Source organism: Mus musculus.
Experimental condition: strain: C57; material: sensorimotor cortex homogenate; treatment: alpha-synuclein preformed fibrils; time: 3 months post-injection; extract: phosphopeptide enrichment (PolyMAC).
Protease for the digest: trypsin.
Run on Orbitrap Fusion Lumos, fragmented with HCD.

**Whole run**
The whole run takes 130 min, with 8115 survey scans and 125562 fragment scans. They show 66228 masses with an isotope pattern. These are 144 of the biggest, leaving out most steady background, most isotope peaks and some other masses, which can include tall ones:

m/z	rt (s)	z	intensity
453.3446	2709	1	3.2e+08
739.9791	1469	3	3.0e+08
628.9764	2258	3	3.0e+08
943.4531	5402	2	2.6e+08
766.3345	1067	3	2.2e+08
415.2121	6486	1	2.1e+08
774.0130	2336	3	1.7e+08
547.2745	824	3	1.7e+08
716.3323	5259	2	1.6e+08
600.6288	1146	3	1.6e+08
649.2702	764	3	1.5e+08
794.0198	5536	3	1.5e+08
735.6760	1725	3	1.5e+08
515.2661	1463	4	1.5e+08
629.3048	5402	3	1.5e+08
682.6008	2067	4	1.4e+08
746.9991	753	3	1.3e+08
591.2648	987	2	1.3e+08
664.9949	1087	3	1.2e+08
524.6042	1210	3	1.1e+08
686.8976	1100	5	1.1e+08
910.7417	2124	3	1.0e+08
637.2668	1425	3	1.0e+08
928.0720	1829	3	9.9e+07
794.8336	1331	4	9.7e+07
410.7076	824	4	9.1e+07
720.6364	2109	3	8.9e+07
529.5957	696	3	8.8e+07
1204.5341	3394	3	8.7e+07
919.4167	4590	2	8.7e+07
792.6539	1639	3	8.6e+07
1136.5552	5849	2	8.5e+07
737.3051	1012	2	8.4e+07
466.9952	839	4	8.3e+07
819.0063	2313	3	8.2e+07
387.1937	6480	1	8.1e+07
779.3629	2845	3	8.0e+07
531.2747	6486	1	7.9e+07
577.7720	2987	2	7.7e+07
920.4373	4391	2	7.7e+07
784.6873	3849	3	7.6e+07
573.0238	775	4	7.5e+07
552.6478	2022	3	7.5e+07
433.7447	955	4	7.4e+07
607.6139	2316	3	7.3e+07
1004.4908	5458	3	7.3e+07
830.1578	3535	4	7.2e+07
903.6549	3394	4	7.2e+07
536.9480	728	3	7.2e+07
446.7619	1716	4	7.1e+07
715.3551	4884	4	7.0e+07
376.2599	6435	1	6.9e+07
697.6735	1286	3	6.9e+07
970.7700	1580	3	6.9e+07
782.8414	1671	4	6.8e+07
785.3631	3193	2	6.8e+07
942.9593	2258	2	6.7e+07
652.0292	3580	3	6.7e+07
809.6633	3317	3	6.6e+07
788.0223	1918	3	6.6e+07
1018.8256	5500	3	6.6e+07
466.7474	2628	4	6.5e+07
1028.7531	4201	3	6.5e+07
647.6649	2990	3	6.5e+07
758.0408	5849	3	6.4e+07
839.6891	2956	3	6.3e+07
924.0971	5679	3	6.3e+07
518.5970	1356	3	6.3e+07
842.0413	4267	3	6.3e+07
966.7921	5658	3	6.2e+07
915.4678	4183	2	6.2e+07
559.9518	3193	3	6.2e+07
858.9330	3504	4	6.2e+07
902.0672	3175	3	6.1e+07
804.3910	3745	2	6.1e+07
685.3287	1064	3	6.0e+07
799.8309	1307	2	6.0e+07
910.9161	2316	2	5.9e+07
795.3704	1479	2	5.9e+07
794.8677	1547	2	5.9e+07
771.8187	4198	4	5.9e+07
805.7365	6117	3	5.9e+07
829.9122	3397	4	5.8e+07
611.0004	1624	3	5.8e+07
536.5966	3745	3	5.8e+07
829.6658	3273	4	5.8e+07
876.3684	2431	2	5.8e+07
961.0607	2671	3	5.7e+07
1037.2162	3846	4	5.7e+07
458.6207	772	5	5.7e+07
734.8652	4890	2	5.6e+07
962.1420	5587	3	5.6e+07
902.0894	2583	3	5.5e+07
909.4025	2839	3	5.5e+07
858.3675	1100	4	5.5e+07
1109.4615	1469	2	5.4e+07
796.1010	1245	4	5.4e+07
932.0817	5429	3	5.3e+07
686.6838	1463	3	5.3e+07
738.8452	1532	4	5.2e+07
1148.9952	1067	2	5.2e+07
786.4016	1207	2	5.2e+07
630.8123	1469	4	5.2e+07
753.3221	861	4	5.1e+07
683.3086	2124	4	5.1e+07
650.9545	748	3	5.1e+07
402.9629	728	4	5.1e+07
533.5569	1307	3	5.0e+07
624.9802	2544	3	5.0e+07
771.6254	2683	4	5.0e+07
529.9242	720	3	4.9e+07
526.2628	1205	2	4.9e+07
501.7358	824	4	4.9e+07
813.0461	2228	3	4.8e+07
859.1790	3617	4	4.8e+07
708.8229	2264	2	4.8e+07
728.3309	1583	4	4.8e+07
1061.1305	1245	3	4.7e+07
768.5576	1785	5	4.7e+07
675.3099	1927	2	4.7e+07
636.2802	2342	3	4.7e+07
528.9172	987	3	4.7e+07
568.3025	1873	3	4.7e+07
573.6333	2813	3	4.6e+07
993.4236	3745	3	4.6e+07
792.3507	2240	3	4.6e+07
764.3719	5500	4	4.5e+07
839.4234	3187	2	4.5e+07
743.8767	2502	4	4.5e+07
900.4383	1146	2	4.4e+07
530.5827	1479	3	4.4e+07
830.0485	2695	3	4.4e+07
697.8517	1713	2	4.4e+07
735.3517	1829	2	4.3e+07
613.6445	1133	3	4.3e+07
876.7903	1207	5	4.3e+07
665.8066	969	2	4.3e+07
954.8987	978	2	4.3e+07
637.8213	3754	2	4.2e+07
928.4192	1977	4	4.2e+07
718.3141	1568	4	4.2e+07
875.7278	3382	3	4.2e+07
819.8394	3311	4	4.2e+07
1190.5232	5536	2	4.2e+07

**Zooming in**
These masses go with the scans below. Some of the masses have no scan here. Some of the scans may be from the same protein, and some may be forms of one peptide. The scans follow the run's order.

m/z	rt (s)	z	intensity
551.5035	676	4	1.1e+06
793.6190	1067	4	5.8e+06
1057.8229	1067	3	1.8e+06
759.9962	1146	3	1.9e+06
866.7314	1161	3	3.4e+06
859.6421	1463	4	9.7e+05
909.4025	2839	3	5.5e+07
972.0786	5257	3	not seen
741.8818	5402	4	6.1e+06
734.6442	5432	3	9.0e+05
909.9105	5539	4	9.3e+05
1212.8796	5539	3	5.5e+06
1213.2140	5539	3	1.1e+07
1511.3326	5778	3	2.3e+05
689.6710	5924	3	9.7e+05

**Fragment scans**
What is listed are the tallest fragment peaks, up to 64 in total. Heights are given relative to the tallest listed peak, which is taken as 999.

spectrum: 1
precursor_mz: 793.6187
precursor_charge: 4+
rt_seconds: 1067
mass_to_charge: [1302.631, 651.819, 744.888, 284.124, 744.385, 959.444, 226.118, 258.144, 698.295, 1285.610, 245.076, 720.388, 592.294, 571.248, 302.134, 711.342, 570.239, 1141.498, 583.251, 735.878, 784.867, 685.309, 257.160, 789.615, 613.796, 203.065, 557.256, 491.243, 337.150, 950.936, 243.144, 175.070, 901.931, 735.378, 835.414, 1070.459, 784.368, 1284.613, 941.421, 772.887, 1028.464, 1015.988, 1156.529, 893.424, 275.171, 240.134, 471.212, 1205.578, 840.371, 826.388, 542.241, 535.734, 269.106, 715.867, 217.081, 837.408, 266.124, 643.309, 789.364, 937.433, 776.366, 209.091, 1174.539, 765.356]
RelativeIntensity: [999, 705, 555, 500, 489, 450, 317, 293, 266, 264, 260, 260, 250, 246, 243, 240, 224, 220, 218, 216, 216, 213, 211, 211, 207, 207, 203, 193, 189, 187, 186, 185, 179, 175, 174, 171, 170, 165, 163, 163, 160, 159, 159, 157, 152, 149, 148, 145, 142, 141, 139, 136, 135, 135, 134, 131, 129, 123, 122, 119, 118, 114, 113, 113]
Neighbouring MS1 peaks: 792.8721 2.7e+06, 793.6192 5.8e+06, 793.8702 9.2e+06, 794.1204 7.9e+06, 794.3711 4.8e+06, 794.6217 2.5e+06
Putative peptide: DSVMHQKDEALDEENKPGGQQDKTSEQK (99%)
Protein: Microtubule-associated protein 1A (Map1a, Q9QYR6)
Ion assignments:
- a2+, 175.070
- b2+, 203.065
- SE internal, 217.081
- NK internal, 243.144
- DE internal, 245.076
- y2-H2O+, 257.160
- y2-NH3+, 258.144
- HQ internal, 266.124
- MH internal, 269.106
- y2+, 275.171
- b3-H2O+, 284.124
- b3+, 302.134
- b8++, 471.212
- y4+, 491.243
- b9++, 535.734
- a5+, 542.241
- b5+, 570.239
- b10++, 571.248
- PGGQQD internal, 583.251
- y5+, 592.294
- y12-NH3++, 643.309
- y12++, 651.819
- b12++, 685.309
- b6+, 698.295
- y13++, 715.867
- y6+, 720.388
- y14++, 772.887
- prec-NH3++++, 789.364
- prec-NH3++++ M+1, 789.615
- b7+, 826.388
- y7+, 835.414
- y15++, 837.408
- y16-NH3++, 893.424
- y16++, 901.931
- b8+, 941.421
- y17-NH3++, 950.936
- y17++, 959.444
- y18++, 1015.988
- b9+, 1070.459
- b10+, 1141.498
- y11+, 1205.578
- y12-H2O+, 1284.613
- y12-NH3+, 1285.610
- y12+, 1302.631

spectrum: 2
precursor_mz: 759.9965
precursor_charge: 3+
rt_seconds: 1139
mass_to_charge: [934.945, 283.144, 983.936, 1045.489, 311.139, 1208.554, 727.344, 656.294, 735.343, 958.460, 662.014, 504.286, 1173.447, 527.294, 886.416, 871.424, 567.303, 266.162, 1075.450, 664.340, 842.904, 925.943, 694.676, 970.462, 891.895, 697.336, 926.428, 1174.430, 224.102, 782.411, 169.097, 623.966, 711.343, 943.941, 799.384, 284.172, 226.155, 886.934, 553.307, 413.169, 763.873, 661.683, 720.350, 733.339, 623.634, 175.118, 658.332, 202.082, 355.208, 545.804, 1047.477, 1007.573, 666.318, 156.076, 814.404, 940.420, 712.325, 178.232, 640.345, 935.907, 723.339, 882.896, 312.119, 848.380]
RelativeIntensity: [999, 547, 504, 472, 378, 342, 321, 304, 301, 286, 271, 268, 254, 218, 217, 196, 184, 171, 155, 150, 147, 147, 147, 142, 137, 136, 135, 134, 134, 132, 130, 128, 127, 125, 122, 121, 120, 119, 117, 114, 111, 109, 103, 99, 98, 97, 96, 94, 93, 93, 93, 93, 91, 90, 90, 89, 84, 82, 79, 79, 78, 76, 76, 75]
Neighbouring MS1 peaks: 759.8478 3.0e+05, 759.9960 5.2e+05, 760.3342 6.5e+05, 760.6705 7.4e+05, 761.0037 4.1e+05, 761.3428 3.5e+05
Putative peptide: (-17.03)-QEATPRS(+79.97)PC(+57.02)T(+79.97)PKEQQLHK (99%)
Protein: Microtubule-associated protein 1A (Map1a, Q9QYR6)
Ion assignments:
- y2-H2O+, 266.162
- y2+, 284.172
- b3+, 312.119
- b4+, 413.169
- y8++, 504.286
- y9-H3PO4++, 545.804
- y15+++, 656.294
- b6+, 666.318
- y11++, 723.339
- prec-H3PO4+++, 727.344
- b7-H3PO4+, 735.343
- y6+, 782.411
- y15-H3PO4++, 934.945
- y16-H3PO4++, 970.462
- y15++, 983.936
- y8+, 1007.573
- y17-NH3++, 1075.450
- b10-H3PO4+, 1173.447
Further peaks fit a co-eluting peptide: FYYSSGSSSPTHAK, 2+, precursor 759.85. Ions: b2+ 311.139, y3+ 355.208, y5+ 553.307, y6+ 640.345, y8+ 814.404, y9+ 871.424, y10+ 958.460, y11+ 1045.489, y12+ 1208.554

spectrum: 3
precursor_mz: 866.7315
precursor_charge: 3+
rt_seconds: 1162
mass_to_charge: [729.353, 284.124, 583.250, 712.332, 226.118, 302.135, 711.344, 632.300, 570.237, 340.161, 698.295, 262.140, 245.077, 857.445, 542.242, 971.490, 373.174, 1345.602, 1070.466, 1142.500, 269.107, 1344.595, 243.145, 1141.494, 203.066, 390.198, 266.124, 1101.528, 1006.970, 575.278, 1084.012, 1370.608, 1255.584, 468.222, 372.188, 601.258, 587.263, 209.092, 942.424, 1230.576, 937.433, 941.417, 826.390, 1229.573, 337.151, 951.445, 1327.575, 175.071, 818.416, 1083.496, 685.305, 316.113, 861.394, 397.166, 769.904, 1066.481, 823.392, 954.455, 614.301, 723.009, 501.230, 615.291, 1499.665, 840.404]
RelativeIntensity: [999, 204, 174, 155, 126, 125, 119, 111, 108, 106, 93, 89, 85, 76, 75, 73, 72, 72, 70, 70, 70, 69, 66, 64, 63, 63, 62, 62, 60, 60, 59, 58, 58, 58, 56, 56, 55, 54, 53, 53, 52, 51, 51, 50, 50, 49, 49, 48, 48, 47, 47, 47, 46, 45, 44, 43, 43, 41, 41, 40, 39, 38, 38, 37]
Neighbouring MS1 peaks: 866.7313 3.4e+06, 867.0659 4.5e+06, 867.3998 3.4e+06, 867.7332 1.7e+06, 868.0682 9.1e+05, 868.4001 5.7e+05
Compared with scan 1, the neutral mass is about 573.27 Da lighter. Recurring here: scan 1's b3+, b5+, b6+, b7+, b8+, b9+, b10+ and b12++. Shifted by that mass, divided by the ion's charge: scan 1's y7+ to 262.140 (y2+ here), y11+ to 632.300 (y6+ here), y12+ to 729.353 (y7+ here), y16++ to 615.291 (y11++ here).
Putative peptide: DSVMHQKDEALDEENKPGGQQDK (99%)
Protein: Microtubule-associated protein 1A (Map1a, Q9QYR6)
Ion assignments:
- a2+, 175.071
- b2+, 203.066
- NK internal, 243.145
- DE internal, 245.077
- y2+, 262.140
- HQ internal, 266.124
- MH internal, 269.107
- b3-H2O+, 284.124
- b3+, 302.135
- DEA internal, 316.113
- PGGQ internal, 340.161
- y3-H2O+, 372.188
- y3-NH3+, 373.174
- y3+, 390.198
- MHQ internal, 397.166
- PGGQQ internal, 468.222
- y4-NH3+, 501.230
- a5+, 542.242
- b5+, 570.237
- y5+, 575.278
- PGGQQD internal, 583.250
- y11++, 615.291
- y6+, 632.300
- b12++, 685.305
- b6+, 698.295
- y7-H2O+, 711.344
- y7-NH3+, 712.332
- y7+, 729.353
- b7+, 826.390
- y8+, 857.445
- b8+, 941.417
- y17-NH3++, 942.424
- y9-NH3+, 954.455
- y9+, 971.490
- b9+, 1070.466
- y19++, 1083.496
- b10+, 1141.494
- b10+ M+1, 1142.500
- y11+, 1229.573
- y11+ M+1, 1230.576
- y12-NH3+, 1327.575
- y12+, 1344.595
- y12+ M+1, 1345.602

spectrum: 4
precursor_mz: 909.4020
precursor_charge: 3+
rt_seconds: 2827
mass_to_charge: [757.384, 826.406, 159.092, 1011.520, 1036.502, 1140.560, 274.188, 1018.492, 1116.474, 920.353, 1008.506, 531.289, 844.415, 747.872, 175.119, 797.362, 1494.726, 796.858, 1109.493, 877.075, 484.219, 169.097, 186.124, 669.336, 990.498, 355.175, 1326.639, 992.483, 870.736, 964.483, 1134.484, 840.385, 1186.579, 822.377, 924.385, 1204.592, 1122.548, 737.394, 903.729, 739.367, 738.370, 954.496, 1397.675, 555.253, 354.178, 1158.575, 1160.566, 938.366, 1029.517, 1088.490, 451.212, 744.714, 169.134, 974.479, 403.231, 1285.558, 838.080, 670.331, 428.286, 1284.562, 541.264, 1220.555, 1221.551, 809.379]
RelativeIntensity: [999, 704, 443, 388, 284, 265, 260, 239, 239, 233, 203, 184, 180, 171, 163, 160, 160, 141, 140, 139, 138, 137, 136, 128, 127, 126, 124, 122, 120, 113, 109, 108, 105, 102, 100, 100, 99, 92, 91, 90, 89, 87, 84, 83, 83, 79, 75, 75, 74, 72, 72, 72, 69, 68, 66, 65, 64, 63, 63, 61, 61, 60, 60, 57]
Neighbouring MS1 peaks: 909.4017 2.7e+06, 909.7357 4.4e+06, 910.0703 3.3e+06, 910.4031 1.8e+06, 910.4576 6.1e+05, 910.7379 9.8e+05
Putative peptide: ETS(+79.97)PTRGEPVPAWEGKS(+79.97)PEQEVR (70%); alternatively ET(+79.97)SPTRGEPVPAWEGKS(+79.97)PEQEVR (15%); alternatively ETSPT(+79.97)RGEPVPAWEGKS(+79.97)PEQEVR (10%)
Protein: Microtubule-associated protein 1A (Map1a, Q9QYR6)
Ion assignments for the leading candidate:
- imm. W, 159.092
- PA internal, 169.097
- y1+, 175.119
- GK internal, 186.124
- y2+, 274.188
- PAW internal, 355.175
- y3+, 403.231
- PAWE internal, 484.219
- y4+, 531.289
- y9++, 555.253
- PAWEGK internal, 669.336
- y6-H2O+, 739.367
- y13-H3PO4++, 747.872
- y6+, 757.384
- y13++, 796.858
- y13++ M+1, 797.362
- y7-H3PO4+, 826.406
- b8-H3PO4+, 840.385
- prec-NH3+++, 903.729
- b8-H2O+, 920.353
- y7+, 924.385
- b8+, 938.366
- y8-H3PO4+, 954.496
- y9-H3PO4+, 1011.520
- b10-H3PO4+, 1036.502
- y9+, 1109.493
- b10-H2O+, 1116.474
- b10+, 1134.484
- y10-H3PO4+, 1140.560
- b12-H3PO4+, 1204.592
- b12-H2O+, 1284.562
- b12-NH3+, 1285.558
- y11-H3PO4+, 1326.639
- y12-H3PO4+, 1397.675
- y13-H3PO4+, 1494.726

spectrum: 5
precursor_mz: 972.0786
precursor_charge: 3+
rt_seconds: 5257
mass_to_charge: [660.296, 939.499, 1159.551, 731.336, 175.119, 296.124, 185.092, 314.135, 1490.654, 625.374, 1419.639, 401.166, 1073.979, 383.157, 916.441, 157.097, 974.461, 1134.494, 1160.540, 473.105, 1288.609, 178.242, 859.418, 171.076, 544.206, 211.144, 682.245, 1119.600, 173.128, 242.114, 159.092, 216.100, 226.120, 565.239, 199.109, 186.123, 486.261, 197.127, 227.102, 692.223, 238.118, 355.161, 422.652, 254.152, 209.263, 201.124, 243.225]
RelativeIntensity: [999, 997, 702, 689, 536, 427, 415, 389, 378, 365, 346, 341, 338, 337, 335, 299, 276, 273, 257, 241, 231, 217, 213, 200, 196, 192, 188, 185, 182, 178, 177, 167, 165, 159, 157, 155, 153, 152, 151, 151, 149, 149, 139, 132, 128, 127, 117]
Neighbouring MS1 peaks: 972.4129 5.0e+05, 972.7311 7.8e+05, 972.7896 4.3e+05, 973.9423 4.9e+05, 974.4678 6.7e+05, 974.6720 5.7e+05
Putative peptide: SPESLSS(+79.97)PAMEDLAMEWGGKAPGSEDR (80%); alternatively SPESLS(+79.97)SPAMEDLAMEWGGKAPGSEDR (15%)
Protein: Microtubule-associated protein 1A (Map1a, Q9QYR6)
Ion assignments for the leading candidate:
- a2+, 157.097
- imm. W, 159.092
- SL-CO internal, 173.128
- y1+, 175.119
- b2+, 185.092
- GK internal, 186.123
- PE-CO internal, 199.109
- SL internal, 201.124
- APG internal, 226.120
- PE internal, 227.102
- PGS internal, 242.114
- b3-H2O+, 296.124
- b3+, 314.135
- b4-H2O+, 383.157
- b4+, 401.166
- PAMED internal, 544.206
- y6+, 660.296
- y7+, 731.336
- y8+, 859.418
- y9+, 916.441
- y20++, 1073.979
- y11+, 1159.551
- y12+, 1288.609
- y13+, 1419.639
- y14+, 1490.654

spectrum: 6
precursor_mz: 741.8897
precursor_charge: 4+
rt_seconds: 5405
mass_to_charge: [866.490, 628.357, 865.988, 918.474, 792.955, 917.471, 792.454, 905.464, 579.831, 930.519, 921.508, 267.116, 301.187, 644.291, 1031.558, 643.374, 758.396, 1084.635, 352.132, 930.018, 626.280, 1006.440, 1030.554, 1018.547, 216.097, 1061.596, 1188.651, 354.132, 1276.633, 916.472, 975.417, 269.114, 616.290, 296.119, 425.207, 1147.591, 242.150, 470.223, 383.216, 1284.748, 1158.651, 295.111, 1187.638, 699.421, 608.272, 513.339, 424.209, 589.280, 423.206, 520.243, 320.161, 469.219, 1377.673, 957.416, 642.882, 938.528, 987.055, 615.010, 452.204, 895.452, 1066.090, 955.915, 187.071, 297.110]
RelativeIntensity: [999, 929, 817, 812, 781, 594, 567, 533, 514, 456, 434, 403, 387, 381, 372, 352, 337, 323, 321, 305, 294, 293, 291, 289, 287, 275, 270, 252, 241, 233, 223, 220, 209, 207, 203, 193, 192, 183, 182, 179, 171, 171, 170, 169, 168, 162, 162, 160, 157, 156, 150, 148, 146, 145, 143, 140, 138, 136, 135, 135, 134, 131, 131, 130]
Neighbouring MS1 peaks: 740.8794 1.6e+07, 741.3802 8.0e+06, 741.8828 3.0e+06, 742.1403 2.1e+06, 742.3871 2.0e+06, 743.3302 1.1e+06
Putative peptide: QLS(+79.97)PESLGTLQFGELSLGKEEKGPLVK (65%); alternatively QLSPES(+79.97)LGTLQFGELSLGKEEKGPLVK (20%)
Protein: Microtubule-associated protein 1A (Map1a, Q9QYR6)
Ion assignments for the leading candidate:
- b2+, 242.150
- y5+, 513.339
- y12++, 642.882
- y13++, 699.421
- y15++, 792.454
- y15++ M+1, 792.955
- y16++, 865.988
- y16++ M+1, 866.490
- b9-H3PO4+, 895.452
- y17-NH3++, 921.508
- y17++, 930.018
- y17++ M+1, 930.519
- b9-H2O+, 975.417
- y10+, 1084.635
- y12+, 1284.748

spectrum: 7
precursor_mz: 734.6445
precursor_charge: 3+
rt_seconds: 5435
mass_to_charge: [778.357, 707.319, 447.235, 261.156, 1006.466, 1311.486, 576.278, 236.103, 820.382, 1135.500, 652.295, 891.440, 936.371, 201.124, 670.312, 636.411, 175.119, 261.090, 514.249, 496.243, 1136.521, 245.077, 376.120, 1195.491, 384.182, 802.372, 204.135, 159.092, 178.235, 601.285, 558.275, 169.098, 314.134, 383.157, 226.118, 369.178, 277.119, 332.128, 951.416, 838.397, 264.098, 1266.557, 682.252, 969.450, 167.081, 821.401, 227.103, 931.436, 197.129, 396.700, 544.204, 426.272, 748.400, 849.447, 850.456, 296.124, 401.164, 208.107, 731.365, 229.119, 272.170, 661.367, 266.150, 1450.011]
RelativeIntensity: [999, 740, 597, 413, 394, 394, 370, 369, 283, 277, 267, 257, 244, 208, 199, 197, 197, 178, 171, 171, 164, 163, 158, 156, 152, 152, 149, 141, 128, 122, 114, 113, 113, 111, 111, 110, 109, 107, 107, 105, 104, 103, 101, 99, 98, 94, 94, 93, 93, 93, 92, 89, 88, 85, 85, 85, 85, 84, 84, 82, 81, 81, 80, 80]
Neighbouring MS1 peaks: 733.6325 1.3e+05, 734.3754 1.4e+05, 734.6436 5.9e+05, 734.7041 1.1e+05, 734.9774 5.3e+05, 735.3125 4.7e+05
Putative peptide: SPESLSS(+79.97)PAMEDLAMEWGGK (95%)
Protein: Microtubule-associated protein 1A (Map1a, Q9QYR6)
Ion assignments:
- imm. W, 159.092
- b2-H2O+, 167.081
- PA internal, 169.098
- SL internal, 201.124
- y2+, 204.135
- PE internal, 227.103
- DL internal, 229.119
- ED internal, 245.077
- ME internal, 261.090
- y3+, 261.156
- b3-H2O+, 296.124
- b3+, 314.134
- AME internal, 332.128
- MED internal, 376.120
- b4-H2O+, 383.157
- b4+, 401.164
- y4+, 447.235
- b5-H2O+, 496.243
- b5+, 514.249
- PAMED internal, 544.204
- y5-H2O+, 558.275
- y5+, 576.278
- b6+, 601.285
- b7-H3PO4+, 670.312
- y6+, 707.319
- y7+, 778.357
- b9-H3PO4+, 838.397
- y8+, 891.440
- b9+, 936.371
- y9+, 1006.466
- y10+, 1135.500
- y11+, 1266.557
- b12+, 1311.486

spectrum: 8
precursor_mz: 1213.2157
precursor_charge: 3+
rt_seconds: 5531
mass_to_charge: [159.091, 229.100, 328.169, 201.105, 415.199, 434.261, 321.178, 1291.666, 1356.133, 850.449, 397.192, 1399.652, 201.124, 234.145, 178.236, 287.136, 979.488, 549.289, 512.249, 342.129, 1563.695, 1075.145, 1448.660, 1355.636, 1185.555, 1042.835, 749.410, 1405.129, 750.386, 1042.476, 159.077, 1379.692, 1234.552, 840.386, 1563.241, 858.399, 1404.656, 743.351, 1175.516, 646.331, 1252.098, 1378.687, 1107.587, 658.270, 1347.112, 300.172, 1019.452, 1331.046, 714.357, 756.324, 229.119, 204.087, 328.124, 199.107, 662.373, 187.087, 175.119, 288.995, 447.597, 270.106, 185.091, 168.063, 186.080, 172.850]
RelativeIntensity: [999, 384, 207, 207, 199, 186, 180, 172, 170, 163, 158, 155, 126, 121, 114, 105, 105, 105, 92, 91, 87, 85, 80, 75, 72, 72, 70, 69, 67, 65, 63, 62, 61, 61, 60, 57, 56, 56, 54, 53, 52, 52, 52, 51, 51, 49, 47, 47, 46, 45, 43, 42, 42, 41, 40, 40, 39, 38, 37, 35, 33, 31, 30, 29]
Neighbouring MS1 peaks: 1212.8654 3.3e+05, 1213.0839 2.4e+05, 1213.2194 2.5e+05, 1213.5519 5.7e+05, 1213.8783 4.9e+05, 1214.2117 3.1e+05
Putative peptide: DLWPMVSPEDTQ(+0.98)SLS(+79.97)FSEESPSKETSLDISSK (70%); alternatively DLWPMVSPEDTQSLSFS(+79.97)EESPSKETSLDISSK at M+1 (5%); alternatively DLWPMVSPEDTQSLS(+79.97)FSEESPSKETSLDISSK at M+1 (5%); alternatively DLWPMVSPEDTQSLSFSEES(+79.97)PSKETSLDISSK at M+1 (5%)
Protein: Microtubule-associated protein 1A (Map1a, Q9QYR6)
Ion assignments for the leading candidate:
- imm. W, 159.091
- SP internal, 185.091
- PM-CO internal, 201.105
- a2+, 201.124
- PM internal, 229.100
- b2+, 229.119
- y2+, 234.145
- LW internal, 300.172
- y3+, 321.178
- PMV internal, 328.169
- PED internal, 342.129
- b3-H2O+, 397.192
- b3+, 415.199
- y4+, 434.261
- b4+, 512.249
- y5+, 549.289
- y12++, 646.331
- y6+, 662.373
- y7+, 749.410
- y8+, 850.449
- y9+, 979.488
- y18++, 1019.452
- y29+++, 1075.145
- y10+, 1107.587
- y21-NH3++, 1175.516
- y22-H3PO4++, 1185.555
- y22++, 1234.552
- y12+, 1291.666
- y25-H3PO4++, 1356.133
- y13+, 1378.687
- y13+ M+1, 1379.692
- y26-H3PO4++, 1399.652
- y25++, 1405.129
- y29-H3PO4++, 1563.241
- y28++, 1563.695

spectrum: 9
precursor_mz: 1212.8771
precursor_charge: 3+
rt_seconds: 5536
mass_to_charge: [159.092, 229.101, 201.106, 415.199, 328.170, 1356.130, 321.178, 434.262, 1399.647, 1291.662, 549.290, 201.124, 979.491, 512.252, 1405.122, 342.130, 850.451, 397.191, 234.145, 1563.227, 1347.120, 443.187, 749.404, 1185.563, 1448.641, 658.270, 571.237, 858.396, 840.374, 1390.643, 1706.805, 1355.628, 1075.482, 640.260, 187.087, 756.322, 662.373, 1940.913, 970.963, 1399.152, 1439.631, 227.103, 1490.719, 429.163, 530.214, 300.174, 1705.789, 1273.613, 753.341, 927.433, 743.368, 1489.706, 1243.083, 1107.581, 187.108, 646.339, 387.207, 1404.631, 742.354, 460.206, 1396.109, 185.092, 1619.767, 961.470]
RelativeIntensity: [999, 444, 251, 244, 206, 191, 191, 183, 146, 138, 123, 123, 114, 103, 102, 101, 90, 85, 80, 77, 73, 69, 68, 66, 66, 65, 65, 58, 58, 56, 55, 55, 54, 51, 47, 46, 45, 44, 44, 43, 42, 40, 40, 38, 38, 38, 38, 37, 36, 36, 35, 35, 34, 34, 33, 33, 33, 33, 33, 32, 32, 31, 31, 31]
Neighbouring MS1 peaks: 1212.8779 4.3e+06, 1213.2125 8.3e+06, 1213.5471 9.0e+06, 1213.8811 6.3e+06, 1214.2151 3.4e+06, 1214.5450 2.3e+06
Putative peptide: DLWPMVSPEDTQSLSFSEES(+79.97)PSKETSLDISSK (35%); alternatively DLWPMVSPEDTQS(+79.97)LSFSEESPSKETSLDISSK (20%); alternatively DLWPMVSPEDTQSLS(+79.97)FSEESPSKETSLDISSK (15%); alternatively DLWPMVSPEDTQSLSFS(+79.97)EESPSKETSLDISSK (10%)
Protein: Microtubule-associated protein 1A (Map1a, Q9QYR6), if the peptide is right
Ion assignments for the leading candidate:
- imm. W, 159.092
- SP internal, 185.092
- VS internal, 187.108
- PM-CO internal, 201.106
- a2+, 201.124
- PE internal, 227.103
- PM internal, 229.101
- y2+, 234.145
- y3+, 321.178
- PMV internal, 328.170
- PED internal, 342.130
- a3+, 387.207
- b3-H2O+, 397.191
- b3+, 415.199
- SPED internal, 429.163
- y4+, 434.262
- b4+, 512.252
- y5+, 549.290
- PEDTQ internal, 571.237
- y12++, 646.339
- PEDTQS internal, 658.270
- y6+, 662.373
- b6+, 742.354
- y7+, 749.404
- y8+, 850.451
- y9-H2O+, 961.470
- y9+, 979.491
- y10+, 1107.581
- y12+, 1291.662
- y25-H3PO4++, 1355.628
- y25-NH3++, 1396.109
- y26-H3PO4++, 1399.152
- y25++, 1404.631
- y25++ M+1, 1405.122
- y26-NH3++, 1439.631
- y16-H3PO4+, 1705.789
- y16-H3PO4+ M+1, 1706.805

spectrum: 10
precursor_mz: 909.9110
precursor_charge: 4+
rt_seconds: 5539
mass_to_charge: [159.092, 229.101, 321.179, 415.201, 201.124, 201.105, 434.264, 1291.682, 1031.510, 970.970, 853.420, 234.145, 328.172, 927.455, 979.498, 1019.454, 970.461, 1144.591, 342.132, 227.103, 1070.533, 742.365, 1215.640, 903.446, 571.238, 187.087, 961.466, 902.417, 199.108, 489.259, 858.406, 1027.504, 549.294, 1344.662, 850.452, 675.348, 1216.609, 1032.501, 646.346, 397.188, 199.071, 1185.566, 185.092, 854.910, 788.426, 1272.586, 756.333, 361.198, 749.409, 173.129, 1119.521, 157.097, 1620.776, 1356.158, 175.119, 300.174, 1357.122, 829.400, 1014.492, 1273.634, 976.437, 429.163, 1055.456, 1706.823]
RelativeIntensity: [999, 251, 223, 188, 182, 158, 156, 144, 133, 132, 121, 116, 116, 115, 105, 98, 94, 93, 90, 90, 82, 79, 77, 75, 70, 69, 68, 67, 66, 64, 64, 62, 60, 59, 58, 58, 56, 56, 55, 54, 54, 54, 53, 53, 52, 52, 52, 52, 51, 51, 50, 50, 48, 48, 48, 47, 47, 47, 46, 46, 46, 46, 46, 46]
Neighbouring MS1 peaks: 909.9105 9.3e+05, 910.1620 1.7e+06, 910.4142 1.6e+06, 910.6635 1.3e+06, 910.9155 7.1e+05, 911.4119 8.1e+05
Putative peptide: DLWPMVSPEDTQSLSFSEES(+79.97)PSKETSLDISSK (65%); alternatively DLWPMVSPEDTQSLSFS(+79.97)EESPSKETSLDISSK (25%)
Protein: Microtubule-associated protein 1A (Map1a, Q9QYR6)
Ion assignments for the leading candidate:
- SP-CO internal, 157.097
- imm. W, 159.092
- SP internal, 185.092
- PE-CO internal, 199.108
- PM-CO internal, 201.105
- a2+, 201.124
- PE internal, 227.103
- PM internal, 229.101
- y2+, 234.145
- LW internal, 300.174
- y3+, 321.179
- PMV internal, 328.172
- PED internal, 342.132
- b3-H2O+, 397.188
- b3+, 415.201
- SPED internal, 429.163
- y4+, 434.264
- y5+, 549.294
- PEDTQ internal, 571.238
- y12++, 646.346
- b6+, 742.365
- y7+, 749.409
- b7+, 829.400
- y8+, 850.452
- y16-H3PO4++, 853.420
- y18-H3PO4++, 970.461
- y18-H3PO4++ M+1, 970.970
- y9+, 979.498
- y18++, 1019.454
- y20-H3PO4++, 1070.533
- y20++, 1119.521
- y12+, 1291.682

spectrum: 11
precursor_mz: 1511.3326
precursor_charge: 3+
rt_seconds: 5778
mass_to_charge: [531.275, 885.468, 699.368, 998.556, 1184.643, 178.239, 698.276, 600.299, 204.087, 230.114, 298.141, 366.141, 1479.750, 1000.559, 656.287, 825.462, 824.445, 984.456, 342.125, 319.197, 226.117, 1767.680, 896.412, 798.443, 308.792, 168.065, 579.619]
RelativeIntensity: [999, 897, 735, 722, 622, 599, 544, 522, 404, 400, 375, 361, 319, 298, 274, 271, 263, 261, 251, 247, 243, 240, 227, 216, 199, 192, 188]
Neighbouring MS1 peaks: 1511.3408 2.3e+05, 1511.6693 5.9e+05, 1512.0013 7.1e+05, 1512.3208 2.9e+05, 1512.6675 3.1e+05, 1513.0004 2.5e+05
Putative peptide: TQEPAEPQKDELLGFTDQS(+79.97)FS(+79.97)PEDAESLSVLSVVS(+79.97)PDTAK (35%); alternatively TQEPAEPQKDELLGFTDQSFS(+79.97)PEDAES(+79.97)LSVLSVVS(+79.97)PDTAK (20%); alternatively TQEPAEPQKDELLGFT(+79.97)DQSFS(+79.97)PEDAESLSVLSVVS(+79.97)PDTAK (20%)
Protein: Microtubule-associated protein 1A (Map1a, Q9QYR6), if the peptide is right
Ion assignments for the leading candidate:
- PQ internal, 226.117
- b2+, 230.114
- EPA internal, 298.141
- y3+, 319.197
- VVS(+79.97) internal, 366.141
- y5+, 531.275
- y6-H3PO4+, 600.299
- b6+, 656.287
- y6+, 698.276
- y7-H3PO4+, 699.368
- y9-H3PO4+, 885.468
- y8+, 896.412
- y10-H3PO4+, 998.556
- y12-H3PO4+, 1184.643

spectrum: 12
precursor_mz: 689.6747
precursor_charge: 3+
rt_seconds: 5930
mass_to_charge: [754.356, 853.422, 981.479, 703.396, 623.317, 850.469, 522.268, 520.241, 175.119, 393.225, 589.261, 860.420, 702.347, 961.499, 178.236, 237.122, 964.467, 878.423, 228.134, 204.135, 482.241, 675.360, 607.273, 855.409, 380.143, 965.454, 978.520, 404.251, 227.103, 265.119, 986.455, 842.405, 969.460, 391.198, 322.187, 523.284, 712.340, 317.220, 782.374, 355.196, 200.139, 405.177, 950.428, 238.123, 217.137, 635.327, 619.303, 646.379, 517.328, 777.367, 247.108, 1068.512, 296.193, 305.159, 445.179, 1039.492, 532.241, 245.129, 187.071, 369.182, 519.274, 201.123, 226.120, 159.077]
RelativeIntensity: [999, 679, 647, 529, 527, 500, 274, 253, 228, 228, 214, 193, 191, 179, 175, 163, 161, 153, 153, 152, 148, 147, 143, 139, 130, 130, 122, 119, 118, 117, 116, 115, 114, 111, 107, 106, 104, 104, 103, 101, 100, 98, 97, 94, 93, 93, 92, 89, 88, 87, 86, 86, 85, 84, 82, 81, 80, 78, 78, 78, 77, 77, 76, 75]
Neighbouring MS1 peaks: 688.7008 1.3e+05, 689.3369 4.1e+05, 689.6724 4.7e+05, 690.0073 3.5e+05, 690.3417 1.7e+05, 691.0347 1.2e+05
Putative peptide: (-17.03)-QLS(+79.97)PESLGTLQFGELSLGK (98%)
Protein: Microtubule-associated protein 1A (Map1a, Q9QYR6)
Ion assignments:
- y2+, 204.135
- y3+, 317.220
- b4-H3PO4+, 391.198
- y4+, 404.251
- y5+, 517.328
- b5-H3PO4+, 520.241
- b6-H3PO4+, 607.273
- y6+, 646.379
- y7+, 703.396
- b8-H3PO4+, 777.367
- y8+, 850.469
- b9-H3PO4+, 878.423
- y9-NH3+, 961.499
- y9+, 978.520
Further peaks fit a co-eluting peptide: YTSALTYDAVQVMTEAFR, 3+, precursor 689.34. Ions: y1+ 175.119, b2+ 265.119, y2+ 322.187, y3+ 393.225, y4+ 522.268, y5+ 623.317, y6+ 754.356, y7+ 853.422, y8+ 981.479, b9+ 986.455

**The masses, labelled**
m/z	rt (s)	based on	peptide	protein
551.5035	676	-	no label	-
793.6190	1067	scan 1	DSVMHQKDEALDEENKPGGQQDKTSEQK	Map1a
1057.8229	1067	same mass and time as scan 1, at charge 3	DSVMHQKDEALDEENKPGGQQDKTSEQK	Map1a
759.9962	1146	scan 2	(-17.03)-QEATPRS(+79.97)PC(+57.02)T(+79.97)PKEQQLHK	Map1a
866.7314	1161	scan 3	DSVMHQKDEALDEENKPGGQQDK	Map1a
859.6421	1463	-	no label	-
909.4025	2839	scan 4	ETS(+79.97)PTRGEPVPAWEGKS(+79.97)PEQEVR (site uncertain)	Map1a
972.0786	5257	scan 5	SPESLSS(+79.97)PAMEDLAMEWGGKAPGSEDR (site uncertain)	Map1a
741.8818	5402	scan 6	QLS(+79.97)PESLGTLQFGELSLGKEEKGPLVK (site uncertain)	Map1a
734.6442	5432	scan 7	SPESLSS(+79.97)PAMEDLAMEWGGK	Map1a
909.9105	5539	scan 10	DLWPMVSPEDTQSLSFSEES(+79.97)PSKETSLDISSK (site uncertain)	Map1a
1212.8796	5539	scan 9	DLWPMVSPEDTQSLSFSEES(+79.97)PSKETSLDISSK (only a guess)	Map1a, if the peptide is right
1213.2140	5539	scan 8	DLWPMVSPEDTQ(+0.98)SLS(+79.97)FSEESPSKETSLDISSK (modification uncertain)	Map1a
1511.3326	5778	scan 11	TQEPAEPQKDELLGFTDQS(+79.97)FS(+79.97)PEDAESLSVLSVVS(+79.97)PDTAK (only a guess)	Map1a, if the peptide is right
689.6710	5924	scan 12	(-17.03)-QLS(+79.97)PESLGTLQFGELSLGK	Map1a

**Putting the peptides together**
- Scans 1, 2, 3, 4, 5, 6, 7, 8, 10 and 12: 9 peptides of Microtubule-associated protein 1A (Map1a, Q9QYR6). These scans cover residues 1153-1229, 1310-1336, 1369-1396 and 1632-1654 of its 2776 residues. Scans 9 and 11 may belong here too.